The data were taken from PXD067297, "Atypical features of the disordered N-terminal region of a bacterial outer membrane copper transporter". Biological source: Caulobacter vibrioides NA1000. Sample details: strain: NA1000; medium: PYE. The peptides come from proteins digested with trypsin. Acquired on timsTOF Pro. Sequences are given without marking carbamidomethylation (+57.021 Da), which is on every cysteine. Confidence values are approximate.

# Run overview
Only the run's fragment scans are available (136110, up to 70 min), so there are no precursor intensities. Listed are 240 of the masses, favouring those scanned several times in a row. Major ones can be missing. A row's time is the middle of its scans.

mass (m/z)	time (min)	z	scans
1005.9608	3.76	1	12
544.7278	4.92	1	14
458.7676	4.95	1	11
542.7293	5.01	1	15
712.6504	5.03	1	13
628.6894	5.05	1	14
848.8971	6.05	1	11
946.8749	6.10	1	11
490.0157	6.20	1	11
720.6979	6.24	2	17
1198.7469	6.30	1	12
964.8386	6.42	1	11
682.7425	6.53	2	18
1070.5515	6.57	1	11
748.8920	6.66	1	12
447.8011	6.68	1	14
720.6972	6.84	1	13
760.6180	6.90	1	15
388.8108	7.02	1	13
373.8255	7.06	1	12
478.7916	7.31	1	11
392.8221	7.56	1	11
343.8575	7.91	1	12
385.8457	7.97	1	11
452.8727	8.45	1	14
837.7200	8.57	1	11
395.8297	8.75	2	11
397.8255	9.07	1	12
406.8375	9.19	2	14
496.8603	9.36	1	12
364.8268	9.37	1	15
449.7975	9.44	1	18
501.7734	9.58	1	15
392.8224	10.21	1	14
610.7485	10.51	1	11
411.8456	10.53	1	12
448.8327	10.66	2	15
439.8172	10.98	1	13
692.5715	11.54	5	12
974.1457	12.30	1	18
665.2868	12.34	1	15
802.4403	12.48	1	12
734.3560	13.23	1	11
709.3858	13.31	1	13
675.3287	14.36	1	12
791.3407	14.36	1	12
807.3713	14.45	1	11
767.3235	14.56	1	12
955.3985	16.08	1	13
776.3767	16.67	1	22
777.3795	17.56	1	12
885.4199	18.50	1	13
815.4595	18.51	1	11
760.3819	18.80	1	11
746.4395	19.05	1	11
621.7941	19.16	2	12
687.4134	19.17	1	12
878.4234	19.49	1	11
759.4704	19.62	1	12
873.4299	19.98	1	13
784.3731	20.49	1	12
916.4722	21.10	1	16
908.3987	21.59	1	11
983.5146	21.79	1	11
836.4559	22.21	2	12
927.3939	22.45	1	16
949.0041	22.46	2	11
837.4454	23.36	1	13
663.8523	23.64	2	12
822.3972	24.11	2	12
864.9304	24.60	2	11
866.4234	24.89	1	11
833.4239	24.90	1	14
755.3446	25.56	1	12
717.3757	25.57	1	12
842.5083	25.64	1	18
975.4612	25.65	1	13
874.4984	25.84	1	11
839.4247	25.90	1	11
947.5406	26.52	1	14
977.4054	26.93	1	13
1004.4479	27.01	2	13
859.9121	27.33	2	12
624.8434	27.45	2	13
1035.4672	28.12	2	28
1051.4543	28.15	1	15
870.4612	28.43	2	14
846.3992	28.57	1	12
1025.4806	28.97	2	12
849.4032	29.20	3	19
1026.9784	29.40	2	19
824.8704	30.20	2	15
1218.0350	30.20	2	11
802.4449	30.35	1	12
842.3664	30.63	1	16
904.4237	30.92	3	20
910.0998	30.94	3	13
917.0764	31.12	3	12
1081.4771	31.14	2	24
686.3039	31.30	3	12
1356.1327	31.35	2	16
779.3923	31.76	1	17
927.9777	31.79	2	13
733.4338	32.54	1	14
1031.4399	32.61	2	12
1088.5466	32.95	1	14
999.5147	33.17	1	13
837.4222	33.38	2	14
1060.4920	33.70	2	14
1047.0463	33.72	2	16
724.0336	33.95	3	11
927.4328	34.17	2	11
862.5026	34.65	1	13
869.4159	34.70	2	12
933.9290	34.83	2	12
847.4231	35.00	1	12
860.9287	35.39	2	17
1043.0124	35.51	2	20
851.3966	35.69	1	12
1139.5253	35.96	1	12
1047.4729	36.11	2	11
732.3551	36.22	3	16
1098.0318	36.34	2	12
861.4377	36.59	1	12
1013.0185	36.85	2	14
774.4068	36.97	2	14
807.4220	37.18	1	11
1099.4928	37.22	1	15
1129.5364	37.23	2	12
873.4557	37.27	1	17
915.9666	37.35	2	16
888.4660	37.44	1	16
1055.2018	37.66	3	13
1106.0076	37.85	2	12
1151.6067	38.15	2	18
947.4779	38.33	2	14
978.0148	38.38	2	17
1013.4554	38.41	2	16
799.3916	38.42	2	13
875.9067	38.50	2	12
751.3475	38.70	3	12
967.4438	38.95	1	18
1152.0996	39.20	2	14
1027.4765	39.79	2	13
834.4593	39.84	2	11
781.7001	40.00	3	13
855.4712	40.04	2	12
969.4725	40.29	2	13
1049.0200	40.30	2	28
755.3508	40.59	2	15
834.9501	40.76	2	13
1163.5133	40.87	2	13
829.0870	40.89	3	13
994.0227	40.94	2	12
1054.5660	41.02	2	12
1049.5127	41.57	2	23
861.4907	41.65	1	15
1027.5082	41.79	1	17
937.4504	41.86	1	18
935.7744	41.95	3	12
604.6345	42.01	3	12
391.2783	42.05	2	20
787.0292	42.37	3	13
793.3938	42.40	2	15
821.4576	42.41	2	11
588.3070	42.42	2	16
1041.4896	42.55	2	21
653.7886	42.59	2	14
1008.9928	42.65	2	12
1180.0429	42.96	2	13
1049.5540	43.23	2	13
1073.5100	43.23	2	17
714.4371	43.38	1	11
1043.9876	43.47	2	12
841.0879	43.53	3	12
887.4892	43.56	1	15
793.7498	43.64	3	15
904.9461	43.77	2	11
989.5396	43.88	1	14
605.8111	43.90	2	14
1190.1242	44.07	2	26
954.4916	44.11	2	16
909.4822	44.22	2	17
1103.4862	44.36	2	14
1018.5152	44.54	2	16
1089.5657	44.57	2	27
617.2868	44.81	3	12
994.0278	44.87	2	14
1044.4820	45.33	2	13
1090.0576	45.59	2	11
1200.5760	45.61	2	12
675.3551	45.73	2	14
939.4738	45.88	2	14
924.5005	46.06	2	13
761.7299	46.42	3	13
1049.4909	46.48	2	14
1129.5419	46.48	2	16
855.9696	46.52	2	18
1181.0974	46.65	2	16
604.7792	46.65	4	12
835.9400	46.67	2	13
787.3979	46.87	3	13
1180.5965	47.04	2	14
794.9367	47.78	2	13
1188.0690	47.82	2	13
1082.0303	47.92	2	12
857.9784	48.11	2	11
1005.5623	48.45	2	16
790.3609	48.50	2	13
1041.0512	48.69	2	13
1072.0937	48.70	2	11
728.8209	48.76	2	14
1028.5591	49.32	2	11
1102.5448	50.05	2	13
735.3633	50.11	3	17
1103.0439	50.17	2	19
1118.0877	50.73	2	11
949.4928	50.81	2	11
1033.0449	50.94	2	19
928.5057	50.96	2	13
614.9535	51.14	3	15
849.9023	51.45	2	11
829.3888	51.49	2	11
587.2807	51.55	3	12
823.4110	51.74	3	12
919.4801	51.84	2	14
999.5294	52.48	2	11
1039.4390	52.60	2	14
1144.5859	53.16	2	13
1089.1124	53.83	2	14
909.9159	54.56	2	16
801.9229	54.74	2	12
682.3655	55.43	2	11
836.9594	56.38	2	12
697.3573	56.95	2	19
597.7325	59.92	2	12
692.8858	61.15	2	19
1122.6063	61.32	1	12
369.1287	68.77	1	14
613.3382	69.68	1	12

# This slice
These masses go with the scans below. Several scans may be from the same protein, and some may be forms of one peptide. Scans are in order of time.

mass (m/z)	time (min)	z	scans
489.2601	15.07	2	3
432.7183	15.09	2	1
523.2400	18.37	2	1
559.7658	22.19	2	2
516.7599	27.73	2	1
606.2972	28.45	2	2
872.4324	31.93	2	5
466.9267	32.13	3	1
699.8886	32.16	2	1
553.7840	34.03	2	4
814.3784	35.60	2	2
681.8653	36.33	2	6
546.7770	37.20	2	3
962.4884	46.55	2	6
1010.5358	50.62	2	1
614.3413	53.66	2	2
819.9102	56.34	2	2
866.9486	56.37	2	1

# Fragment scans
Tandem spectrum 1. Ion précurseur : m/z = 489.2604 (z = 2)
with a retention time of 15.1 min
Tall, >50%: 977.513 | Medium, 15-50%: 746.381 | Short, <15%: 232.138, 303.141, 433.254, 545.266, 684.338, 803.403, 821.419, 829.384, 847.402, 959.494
Fragment assignments: 232.138 y2 | 433.254 b3 | 545.266 y5 | 684.338 y6-NH3 | 746.381 b6 | 803.403 b7 | 847.402 y7-NH3 | 977.513 p
Peptide candidates:
#1 LYRPTDGR (prob. 80%)

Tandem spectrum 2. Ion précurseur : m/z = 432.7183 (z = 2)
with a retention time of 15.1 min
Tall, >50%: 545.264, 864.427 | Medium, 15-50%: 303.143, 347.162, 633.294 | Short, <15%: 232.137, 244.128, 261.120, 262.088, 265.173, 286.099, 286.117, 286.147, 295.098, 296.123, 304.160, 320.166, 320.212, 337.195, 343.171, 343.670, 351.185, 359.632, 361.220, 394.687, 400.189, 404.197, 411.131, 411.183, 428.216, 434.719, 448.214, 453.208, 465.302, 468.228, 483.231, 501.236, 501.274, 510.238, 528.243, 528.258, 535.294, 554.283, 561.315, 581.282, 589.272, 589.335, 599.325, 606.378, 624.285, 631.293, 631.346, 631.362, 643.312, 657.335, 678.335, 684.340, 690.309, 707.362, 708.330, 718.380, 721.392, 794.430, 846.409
Fragment assignments: 232.137 y2 | 303.143 b2-NH3 | 320.166 b2 | 347.162 y3 | 351.185 y6++ | 400.189 b3-NH3 | 448.214 y4 | 501.236 b4-NH3 | 528.243 y5-NH3 | 545.264 y5 | 633.294 b5 | 684.340 y6-NH3 | 690.309 b6 | 864.427 p
Peptide candidates:
#1 YRPTDGR (prob. 99%)

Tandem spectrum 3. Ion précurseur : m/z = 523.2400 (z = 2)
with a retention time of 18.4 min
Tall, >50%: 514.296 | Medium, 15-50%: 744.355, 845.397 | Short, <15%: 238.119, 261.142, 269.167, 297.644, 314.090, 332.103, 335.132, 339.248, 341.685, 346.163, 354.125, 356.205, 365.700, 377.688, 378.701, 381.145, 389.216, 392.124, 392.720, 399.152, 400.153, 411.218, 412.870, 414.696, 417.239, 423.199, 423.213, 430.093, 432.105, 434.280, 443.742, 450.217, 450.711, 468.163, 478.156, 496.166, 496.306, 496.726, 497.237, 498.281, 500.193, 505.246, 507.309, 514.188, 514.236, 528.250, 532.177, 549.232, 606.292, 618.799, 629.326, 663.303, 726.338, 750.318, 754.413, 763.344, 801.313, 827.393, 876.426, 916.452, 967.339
Fragment assignments: 261.142 y2 | 399.152 b4-H2O | 414.696 y7-NH3++ | 417.239 y3 | 423.199 y7++ | 450.217 y8-NH3++ | 514.236 p-H2O++ | 514.296 y4 | 629.326 y5 | 726.338 y6-H2O | 744.355 y6 | 827.393 y7-H2O | 845.397 y7 | 916.452 y8
Peptide candidates:
#1 EATDDPRLE (prob. 99%)

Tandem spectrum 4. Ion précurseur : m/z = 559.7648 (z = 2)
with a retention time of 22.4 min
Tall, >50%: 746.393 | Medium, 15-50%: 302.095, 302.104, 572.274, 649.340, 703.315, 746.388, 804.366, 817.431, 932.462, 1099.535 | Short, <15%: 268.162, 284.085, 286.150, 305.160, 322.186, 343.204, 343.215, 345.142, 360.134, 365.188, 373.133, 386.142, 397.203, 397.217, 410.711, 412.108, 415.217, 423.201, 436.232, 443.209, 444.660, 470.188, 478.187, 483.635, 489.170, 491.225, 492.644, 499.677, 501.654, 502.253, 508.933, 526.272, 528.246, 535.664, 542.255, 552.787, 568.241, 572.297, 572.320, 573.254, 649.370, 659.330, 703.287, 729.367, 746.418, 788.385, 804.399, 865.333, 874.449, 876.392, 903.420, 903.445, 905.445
Fragment assignments: 284.085 b3-H2O | 302.095 b3 | 305.160 y2-NH3 | 322.186 y2 | 345.142 a4 | 365.188 y6-NH3++ | 373.133 b4 | 436.232 y3 | 470.188 b5 | 502.253 y9++ | 649.340 y5 | 729.367 y6-NH3 | 746.393 y6 | 817.431 y7 | 932.462 y8
Peptide candidates:
#1 DADAPVNNFR (prob. 99%)

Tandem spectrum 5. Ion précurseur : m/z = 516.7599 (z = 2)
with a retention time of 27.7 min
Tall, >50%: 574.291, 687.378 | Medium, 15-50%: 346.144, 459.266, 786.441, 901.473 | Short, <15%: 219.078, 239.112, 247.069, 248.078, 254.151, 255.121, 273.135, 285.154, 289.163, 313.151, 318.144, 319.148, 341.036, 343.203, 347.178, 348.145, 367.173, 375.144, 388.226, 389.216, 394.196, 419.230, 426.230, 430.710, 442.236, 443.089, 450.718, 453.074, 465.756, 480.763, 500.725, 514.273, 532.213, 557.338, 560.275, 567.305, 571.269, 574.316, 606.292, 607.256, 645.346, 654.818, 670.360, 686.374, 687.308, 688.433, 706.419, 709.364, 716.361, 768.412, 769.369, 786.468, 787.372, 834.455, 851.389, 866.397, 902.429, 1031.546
Fragment assignments: 219.078 a2 | 285.154 internal-AVN | 289.163 y2 | 318.144 a3 | 346.144 b3 | 388.226 y3 | 442.236 y4-NH3 | 459.266 y4 | 574.291 y5 | 670.360 y6-NH3 | 687.378 y6 | 786.441 y7 | 901.473 y8
Peptide candidates:
#1 MDVIDAVNR (prob. 99%)

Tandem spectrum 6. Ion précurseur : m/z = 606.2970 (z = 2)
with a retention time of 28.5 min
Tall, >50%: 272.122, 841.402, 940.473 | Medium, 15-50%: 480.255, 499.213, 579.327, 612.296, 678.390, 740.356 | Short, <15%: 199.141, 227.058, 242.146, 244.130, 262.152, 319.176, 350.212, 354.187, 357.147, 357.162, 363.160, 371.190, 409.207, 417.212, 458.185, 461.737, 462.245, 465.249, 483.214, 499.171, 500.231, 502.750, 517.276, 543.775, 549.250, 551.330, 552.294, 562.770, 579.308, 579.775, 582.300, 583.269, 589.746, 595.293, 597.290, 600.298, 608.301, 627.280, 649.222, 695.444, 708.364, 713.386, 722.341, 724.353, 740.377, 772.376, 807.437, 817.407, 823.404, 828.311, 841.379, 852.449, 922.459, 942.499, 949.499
Fragment assignments: 244.130 a3 | 272.122 b3 | 371.190 b4 | 417.212 b8-NH3++ | 461.737 y8-H2O++ | 480.255 internal-TQLH | 499.213 y4 | 583.269 b6-NH3 | 597.290 p-H2O++ | 600.298 b6 | 612.296 y5 | 713.386 b7 | 722.341 y6-H2O | 740.356 y6 | 823.404 y7-H2O | 841.402 y7 | 922.459 y8-H2O | 940.473 y8 | 949.499 b9
Peptide candidates:
#1 DGVVTQLHVED (prob. 99%)

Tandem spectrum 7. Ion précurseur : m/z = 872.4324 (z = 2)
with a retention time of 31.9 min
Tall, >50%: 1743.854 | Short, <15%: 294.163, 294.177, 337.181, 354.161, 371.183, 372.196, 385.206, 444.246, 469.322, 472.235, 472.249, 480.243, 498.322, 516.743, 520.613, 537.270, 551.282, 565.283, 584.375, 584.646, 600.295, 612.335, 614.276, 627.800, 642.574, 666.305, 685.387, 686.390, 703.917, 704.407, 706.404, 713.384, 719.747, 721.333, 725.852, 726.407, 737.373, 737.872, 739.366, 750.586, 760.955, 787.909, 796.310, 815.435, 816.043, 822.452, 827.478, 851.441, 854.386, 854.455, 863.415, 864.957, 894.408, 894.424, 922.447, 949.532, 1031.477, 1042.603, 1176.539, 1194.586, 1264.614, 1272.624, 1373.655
Compared with scan 6, the neutral mass is about 532.27 Da heavier. Shared peaks include that scan's b6 and b7. Shifted by that mass: that scan's y4 to 1031.477 (y9 here), y6 to 1272.624 (y11 here), y7 to 1373.655 (y12 here).
Fragment assignments: 294.177 y2 | 444.246 a5 | 472.235 b5 | 480.243 y4 | 551.282 y5 | 600.295 b6 | 627.800 y11-H2O++ | 666.305 y6 | 685.387 a7 | 713.384 b7 | 725.852 b14++ | 863.415 p-H2O++ | 894.424 y8 | 1031.477 y9 | 1176.539 b11-NH3 | 1264.614 b12 | 1272.624 y11 | 1373.655 y12 | 1743.854 p
Peptide candidates:
#1 DGVVTQLHVEDAGQ[+0.9840]FK (prob. 80%)

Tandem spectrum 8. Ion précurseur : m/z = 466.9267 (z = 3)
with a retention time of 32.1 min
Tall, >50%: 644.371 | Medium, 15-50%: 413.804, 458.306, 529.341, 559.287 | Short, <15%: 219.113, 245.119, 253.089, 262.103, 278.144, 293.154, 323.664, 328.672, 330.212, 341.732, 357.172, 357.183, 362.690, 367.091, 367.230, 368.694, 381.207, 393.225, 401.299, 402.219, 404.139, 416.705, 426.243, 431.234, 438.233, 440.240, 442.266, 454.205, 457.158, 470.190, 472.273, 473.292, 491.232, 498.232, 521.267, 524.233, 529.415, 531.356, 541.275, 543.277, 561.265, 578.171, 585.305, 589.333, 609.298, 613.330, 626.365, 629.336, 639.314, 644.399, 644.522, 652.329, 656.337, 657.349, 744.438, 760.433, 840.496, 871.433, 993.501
Fragment assignments: 219.113 b2 | 328.672 b6++ | 426.243 b4-H2O | 438.233 internal-KPDP | 458.306 y4 | 491.232 b10-NH3++ | 524.233 internal-PDPVD | 529.341 y5 | 541.275 b5-H2O | 559.287 b5 | 626.365 y6-H2O | 639.314 b6-NH3 | 644.371 y6 | 656.337 b6 | 840.496 y8
Peptide candidates:
#1 AFKPDPVDAGLIR (prob. 99%)

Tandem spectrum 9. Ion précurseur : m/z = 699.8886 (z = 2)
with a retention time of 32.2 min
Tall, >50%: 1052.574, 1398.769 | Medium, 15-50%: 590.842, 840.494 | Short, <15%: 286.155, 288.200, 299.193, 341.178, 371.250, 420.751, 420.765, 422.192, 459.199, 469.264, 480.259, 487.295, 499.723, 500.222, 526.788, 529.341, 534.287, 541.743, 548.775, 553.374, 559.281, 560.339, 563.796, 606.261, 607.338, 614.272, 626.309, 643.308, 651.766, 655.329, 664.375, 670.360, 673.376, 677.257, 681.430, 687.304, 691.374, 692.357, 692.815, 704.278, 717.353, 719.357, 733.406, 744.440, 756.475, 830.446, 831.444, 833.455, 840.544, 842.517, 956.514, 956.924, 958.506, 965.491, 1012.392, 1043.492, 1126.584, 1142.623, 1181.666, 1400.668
The same neutral mass as scan 8, at another charge and at about the same time. Recurring here: that scan's b5, y5 and y8.
Fragment assignments: 288.200 y2 | 420.751 y8++ | 469.264 y9-H2O++ | 526.788 y10++ | 529.341 y5 | 559.281 b5 | 590.842 y11++ | 664.375 y12++ | 691.374 p-NH3++ | 840.494 y8 | 1052.574 y10 | 1398.769 p
Peptide candidates:
#1 AFKPDPVDAGLIR (prob. 99%)

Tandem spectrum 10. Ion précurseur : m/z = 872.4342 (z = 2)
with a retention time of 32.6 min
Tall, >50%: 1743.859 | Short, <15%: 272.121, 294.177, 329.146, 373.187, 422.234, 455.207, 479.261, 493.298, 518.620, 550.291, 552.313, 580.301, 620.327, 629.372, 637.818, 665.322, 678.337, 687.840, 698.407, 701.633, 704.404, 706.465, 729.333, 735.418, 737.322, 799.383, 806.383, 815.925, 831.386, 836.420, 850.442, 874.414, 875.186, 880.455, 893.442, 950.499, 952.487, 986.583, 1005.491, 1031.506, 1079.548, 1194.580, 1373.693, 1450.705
Fragment assignments: 272.121 b3 | 294.177 y2 | 422.234 y3 | 479.261 y4 | 550.291 y5 | 665.322 y6 | 678.337 y12-H2O++ | 799.383 b15++ | 893.442 y8 | 950.499 b9 | 1079.548 b10 | 1194.580 b11 | 1373.693 y12 | 1450.705 b14 | 1743.859 p
Peptide candidates:
#1 DGVVTQ[+0.9840]LHVEDAGQFK (prob. 95%)

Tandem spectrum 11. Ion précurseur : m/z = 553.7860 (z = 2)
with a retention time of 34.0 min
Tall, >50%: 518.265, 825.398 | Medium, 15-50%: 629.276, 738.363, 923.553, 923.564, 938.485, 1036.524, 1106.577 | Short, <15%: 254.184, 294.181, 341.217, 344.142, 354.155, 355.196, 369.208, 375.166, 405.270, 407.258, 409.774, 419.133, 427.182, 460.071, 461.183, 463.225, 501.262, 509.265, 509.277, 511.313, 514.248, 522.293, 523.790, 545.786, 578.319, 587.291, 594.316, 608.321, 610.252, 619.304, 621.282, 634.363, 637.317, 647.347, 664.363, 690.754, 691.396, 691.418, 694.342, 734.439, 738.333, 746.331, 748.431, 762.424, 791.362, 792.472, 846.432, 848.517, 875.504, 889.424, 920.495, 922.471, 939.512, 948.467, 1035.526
Fragment assignments: 254.184 a3 | 294.181 y2 | 341.217 a4 | 344.142 internal-DDI | 369.208 b4 | 407.258 y3 | 509.265 y9-H2O++ | 514.248 internal-PISTD | 518.265 y9++ | 522.293 y4 | 619.304 y5-H2O | 629.276 internal-PISTDD | 637.317 y5 | 738.363 y6 | 825.398 y7 | 938.485 y8 | 1035.526 y9
Peptide candidates:
#1 APISTDDIFK (prob. 99%)

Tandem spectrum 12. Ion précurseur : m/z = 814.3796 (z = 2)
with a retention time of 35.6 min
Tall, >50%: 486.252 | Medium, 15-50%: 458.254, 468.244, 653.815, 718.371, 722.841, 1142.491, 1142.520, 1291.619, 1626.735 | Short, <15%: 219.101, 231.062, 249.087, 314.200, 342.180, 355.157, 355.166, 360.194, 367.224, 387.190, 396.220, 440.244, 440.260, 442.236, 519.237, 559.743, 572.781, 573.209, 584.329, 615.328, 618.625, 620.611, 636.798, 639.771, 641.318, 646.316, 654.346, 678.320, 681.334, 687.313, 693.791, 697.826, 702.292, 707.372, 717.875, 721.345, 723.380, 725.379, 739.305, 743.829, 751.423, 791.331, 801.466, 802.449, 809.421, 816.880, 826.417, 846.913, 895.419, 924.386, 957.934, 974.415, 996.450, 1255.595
Fragment assignments: 219.101 y2 | 355.157 b4-H2O | 387.190 internal-GDTL | 468.244 b5-H2O | 486.252 b5 | 654.346 b7 | 707.372 b8-H2O | 725.379 b8 | 826.417 b9 | 974.415 y9 | 1142.491 y11 | 1255.595 y12
Peptide candidates:
#1 VGDTLPAATFM[+15.9949]TSTAE (prob. 80%)

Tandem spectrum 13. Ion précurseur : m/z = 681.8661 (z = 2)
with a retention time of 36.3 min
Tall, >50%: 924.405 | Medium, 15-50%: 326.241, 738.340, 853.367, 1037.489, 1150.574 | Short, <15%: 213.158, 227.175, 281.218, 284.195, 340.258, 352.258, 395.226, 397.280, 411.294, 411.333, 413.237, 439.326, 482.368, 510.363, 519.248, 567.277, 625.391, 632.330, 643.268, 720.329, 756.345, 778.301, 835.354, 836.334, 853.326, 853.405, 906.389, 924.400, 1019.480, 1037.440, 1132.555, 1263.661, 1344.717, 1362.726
Fragment assignments: 213.158 b2 | 227.175 internal-LL | 326.241 b3 | 340.258 internal-LLI | 395.226 y3 | 411.294 internal-LLIA | 411.333 a4 | 413.237 internal-LIAD | 439.326 b4 | 482.368 a5 | 510.363 b5 | 519.248 y10++ | 567.277 y5 | 625.391 b6 | 632.330 y12++ | 720.329 y7-H2O | 738.340 y7 | 835.354 y8-H2O | 836.334 y8-NH3 | 853.367 y8 | 906.389 y9-H2O | 924.405 y9 | 1019.480 y10-H2O | 1037.489 y10 | 1132.555 y11-H2O | 1150.574 y11 | 1263.661 y12 | 1362.726 p
Peptide candidates:
#1 VLLIADGNGDFTK (prob. 99%)

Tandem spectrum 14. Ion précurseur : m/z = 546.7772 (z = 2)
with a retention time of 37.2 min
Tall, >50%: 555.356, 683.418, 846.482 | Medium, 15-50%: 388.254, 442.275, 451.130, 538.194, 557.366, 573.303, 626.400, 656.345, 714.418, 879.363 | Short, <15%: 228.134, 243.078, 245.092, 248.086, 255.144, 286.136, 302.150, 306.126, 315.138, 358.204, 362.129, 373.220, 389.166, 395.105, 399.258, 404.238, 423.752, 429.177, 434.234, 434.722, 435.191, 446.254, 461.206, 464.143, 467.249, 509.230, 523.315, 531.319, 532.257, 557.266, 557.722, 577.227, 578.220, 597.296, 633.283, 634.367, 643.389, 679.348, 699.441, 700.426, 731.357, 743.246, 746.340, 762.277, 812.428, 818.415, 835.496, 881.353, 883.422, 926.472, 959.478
Fragment assignments: 255.144 y2-NH3 | 423.752 y8++ | 442.275 y4 | 538.194 b5 | 555.356 y5 | 626.400 y6 | 683.418 y7 | 846.482 y8
Peptide candidates:
#1 DMYGALGIPR (prob. 99%)

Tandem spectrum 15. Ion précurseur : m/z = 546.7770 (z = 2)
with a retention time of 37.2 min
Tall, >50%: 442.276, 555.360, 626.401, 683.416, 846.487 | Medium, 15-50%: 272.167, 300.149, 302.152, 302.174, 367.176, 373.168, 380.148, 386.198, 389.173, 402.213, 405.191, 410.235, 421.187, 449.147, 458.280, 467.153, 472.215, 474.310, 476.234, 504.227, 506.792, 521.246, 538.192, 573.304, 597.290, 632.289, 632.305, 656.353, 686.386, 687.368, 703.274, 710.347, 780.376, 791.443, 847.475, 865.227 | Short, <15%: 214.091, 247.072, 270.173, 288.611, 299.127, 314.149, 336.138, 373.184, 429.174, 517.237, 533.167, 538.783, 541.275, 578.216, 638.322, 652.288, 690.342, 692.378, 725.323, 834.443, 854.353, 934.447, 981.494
The same precursor as scan 14 and at about the same time. Shared peaks include scan 14's b5, y4, y5, y6, y7 and y8.
Fragment assignments: 247.072 b2 | 272.167 y2 | 442.276 y4 | 449.147 b4-H2O | 467.153 b4 | 538.192 b5 | 555.360 y5 | 626.401 y6 | 683.416 y7 | 846.487 y8
Peptide candidates:
#1 DMYGALGIPR (prob. 99%)

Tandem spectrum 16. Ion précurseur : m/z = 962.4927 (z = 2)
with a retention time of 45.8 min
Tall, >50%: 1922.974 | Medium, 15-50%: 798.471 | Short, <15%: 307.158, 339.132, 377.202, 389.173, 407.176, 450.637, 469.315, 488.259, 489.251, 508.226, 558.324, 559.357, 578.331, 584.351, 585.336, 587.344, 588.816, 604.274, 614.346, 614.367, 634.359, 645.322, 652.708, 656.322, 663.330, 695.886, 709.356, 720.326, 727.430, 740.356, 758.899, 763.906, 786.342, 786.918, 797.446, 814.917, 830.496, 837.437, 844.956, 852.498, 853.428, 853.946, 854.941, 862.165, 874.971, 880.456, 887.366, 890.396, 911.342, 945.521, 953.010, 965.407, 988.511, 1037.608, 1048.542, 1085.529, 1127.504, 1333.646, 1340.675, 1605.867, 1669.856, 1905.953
Fragment assignments: 389.173 y4-H2O | 407.176 y4 | 469.315 b5 | 508.226 y5 | 584.351 b6 | 634.359 b13-H2O++ | 786.342 y7 | 798.471 b8 | 880.456 b18-NH3++ | 887.366 y8 | 1037.608 b11
Peptide candidates:
#1 AIKVGDTLPAATFMTSTAE (prob. 75%)

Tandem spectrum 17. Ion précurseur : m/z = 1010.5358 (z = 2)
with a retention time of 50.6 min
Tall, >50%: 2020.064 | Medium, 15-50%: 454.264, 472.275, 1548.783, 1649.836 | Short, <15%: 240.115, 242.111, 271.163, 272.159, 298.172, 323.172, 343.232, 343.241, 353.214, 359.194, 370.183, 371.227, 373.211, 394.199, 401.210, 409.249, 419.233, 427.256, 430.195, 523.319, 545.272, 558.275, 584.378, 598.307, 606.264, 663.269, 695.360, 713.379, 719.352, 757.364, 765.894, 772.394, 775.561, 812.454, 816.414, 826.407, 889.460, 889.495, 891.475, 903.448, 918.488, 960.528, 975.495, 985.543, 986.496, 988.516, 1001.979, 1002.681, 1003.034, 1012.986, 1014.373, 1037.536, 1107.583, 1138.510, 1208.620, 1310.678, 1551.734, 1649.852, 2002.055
Fragment assignments: 242.111 internal-PGS | 272.159 b3 | 343.232 a4 | 353.214 b4-H2O | 359.194 y3-H2O | 371.227 b4 | 454.264 b5-H2O | 472.275 b5 | 606.264 y5 | 695.360 b8-H2O | 713.379 b8 | 719.352 y6 | 765.894 y15-H2O++ | 812.454 b9 | 816.414 y16-H2O++ | 889.460 y8 | 1208.620 y11 | 1548.783 y15 | 1649.836 y16 | 2020.064 p
Peptide candidates:
#1 TLGVTPGSVTAFGLINDTEK (prob. 90%)

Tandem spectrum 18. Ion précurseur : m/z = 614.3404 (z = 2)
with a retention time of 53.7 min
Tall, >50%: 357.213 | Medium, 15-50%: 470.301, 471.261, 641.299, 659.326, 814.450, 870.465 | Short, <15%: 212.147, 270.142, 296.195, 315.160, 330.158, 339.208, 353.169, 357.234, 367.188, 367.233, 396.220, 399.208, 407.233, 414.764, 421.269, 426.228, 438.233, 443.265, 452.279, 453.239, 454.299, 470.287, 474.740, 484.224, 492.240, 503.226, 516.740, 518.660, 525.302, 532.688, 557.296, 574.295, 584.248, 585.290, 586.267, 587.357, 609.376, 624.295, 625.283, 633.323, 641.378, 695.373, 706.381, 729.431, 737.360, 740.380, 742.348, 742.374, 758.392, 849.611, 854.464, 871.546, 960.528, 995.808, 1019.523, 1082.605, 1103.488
Fragment assignments: 315.160 b3 | 339.208 y3-H2O | 357.213 y3 | 367.233 internal-GVLP | 396.220 b4-H2O | 443.265 a5 | 453.239 b5-H2O | 470.301 y4 | 471.261 b5 | 609.376 y6-NH3 | 641.299 b7-H2O | 659.326 b7 | 740.380 b8-H2O | 758.392 b8 | 814.450 y8 | 854.464 b9-NH3
Peptide candidates:
#1 SNLVGMGVLPLQ (prob. 99%)

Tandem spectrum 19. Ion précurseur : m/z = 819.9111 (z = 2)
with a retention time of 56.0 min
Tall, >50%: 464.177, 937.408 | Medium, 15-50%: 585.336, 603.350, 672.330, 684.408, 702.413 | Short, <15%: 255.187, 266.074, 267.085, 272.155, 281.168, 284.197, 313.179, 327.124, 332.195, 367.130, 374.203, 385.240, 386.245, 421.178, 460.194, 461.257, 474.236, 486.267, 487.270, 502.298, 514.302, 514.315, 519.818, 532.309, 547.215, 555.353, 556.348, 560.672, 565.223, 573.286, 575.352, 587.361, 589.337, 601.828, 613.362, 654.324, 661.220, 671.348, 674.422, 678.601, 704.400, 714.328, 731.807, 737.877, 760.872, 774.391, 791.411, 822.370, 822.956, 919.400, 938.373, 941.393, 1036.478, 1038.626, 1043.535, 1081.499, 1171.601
Fragment assignments: 266.074 y2 | 272.155 b3 | 332.195 internal-ALF | 367.130 y3 | 385.240 b4 | 464.177 y4 | 514.302 b5-H2O | 532.309 b5 | 547.215 y5-H2O | 565.223 y5 | 575.352 a6 | 585.336 b6-H2O | 603.350 b6 | 674.422 a7 | 684.408 b7-H2O | 702.413 b7 | 919.400 y9-H2O | 937.408 y9 | 1036.478 y10
Peptide candidates:
#1 TVALFAVPGAFTPTCS (prob. 99%)

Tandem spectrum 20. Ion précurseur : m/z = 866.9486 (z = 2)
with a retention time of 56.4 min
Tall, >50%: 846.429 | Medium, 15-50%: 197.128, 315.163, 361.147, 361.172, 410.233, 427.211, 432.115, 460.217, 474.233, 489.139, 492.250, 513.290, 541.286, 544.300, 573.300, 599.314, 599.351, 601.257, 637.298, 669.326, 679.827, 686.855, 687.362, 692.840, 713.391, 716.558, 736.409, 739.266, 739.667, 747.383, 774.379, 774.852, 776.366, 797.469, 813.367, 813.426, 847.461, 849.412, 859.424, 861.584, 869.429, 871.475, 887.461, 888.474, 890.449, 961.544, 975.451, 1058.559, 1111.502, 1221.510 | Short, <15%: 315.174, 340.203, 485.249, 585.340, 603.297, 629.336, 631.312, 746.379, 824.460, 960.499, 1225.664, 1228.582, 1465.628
Fragment assignments: 315.163 b3 | 361.172 y3 | 601.257 b6-NH3 | 746.379 a8 | 774.379 b8 | 846.429 y7 | 887.461 b9 | 1225.664 b12
Peptide candidates:
#1 SNLVGM[+15.9949]GVLPLQFVQD (prob. 55%)

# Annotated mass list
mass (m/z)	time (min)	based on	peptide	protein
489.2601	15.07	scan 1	LYRPTDGR (uncertain)	acnA, if the peptide is right
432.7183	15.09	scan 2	YRPTDGR	acnA
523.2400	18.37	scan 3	EATDDPRLE	fliX
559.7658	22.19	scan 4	DADAPVNNFR	FMN-binding nitroreductase family enzyme (A0A0H3C5M4)
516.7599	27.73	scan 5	MDVIDAVNR	FMN-binding nitroreductase family enzyme (A0A0H3C5M4)
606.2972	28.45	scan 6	DGVVTQLHVED	Glutathione-dependent peroxiredoxin (A0A0H3CD91)
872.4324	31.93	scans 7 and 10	DGVVTQ[+0.9840]LHVEDAGQFK	Glutathione-dependent peroxiredoxin (A0A0H3CD91)
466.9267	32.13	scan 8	AFKPDPVDAGLIR	FMN-binding nitroreductase family enzyme (A0A0H3C5M4)
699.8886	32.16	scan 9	AFKPDPVDAGLIR	FMN-binding nitroreductase family enzyme (A0A0H3C5M4)
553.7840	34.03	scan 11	APISTDDIFK	Glutathione-dependent peroxiredoxin (A0A0H3CD91)
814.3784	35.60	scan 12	VGDTLPAATFM[+15.9949]TSTAE (uncertain)	Glutathione-dependent peroxiredoxin (A0A0H3CD91), if the peptide is right
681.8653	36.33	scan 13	VLLIADGNGDFTK	Glutathione-dependent peroxiredoxin (A0A0H3CD91)
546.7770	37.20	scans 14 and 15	DMYGALGIPR	FMN-binding nitroreductase family enzyme (A0A0H3C5M4)
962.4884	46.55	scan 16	AIKVGDTLPAATFMTSTAE (uncertain)	Glutathione-dependent peroxiredoxin (A0A0H3CD91), if the peptide is right
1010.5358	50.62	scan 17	TLGVTPGSVTAFGLINDTEK	RNA-binding protein ProXp-ala (A0A0H3C2S2)
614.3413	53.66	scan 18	SNLVGMGVLPLQ	acnA
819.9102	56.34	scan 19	TVALFAVPGAFTPTCS	Glutathione-dependent peroxiredoxin (A0A0H3CD91)
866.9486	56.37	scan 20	SNLVGM[+15.9949]GVLPLQFVQD (uncertain)	acnA, if the peptide is right

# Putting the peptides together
- Scans 2 and 18: 2 peptides of Aconitate hydratase (acnA, A0A0H3CE29). These scans cover residues 806-817 and 853-859 of its 895 residues. Scans 1 and 20 may belong here too.
- Scans 4, 5, 8, 9, 14 and 15: 4 peptides of FMN-binding nitroreductase family enzyme (CCNA_00327, A0A0H3C5M4). These scans cover residues 1-9, 15-27, 95-104 and 196-205 of its 220 residues.
- Scans 6, 10, 11, 13 and 19: 5 peptides of Glutathione-dependent peroxiredoxin (CCNA_03505, A0A0H3CD91). These scans cover residues 23-32, 35-50, 96-108 and 134-149 of its 160 residues. Scans 7, 12 and 16 may belong here too.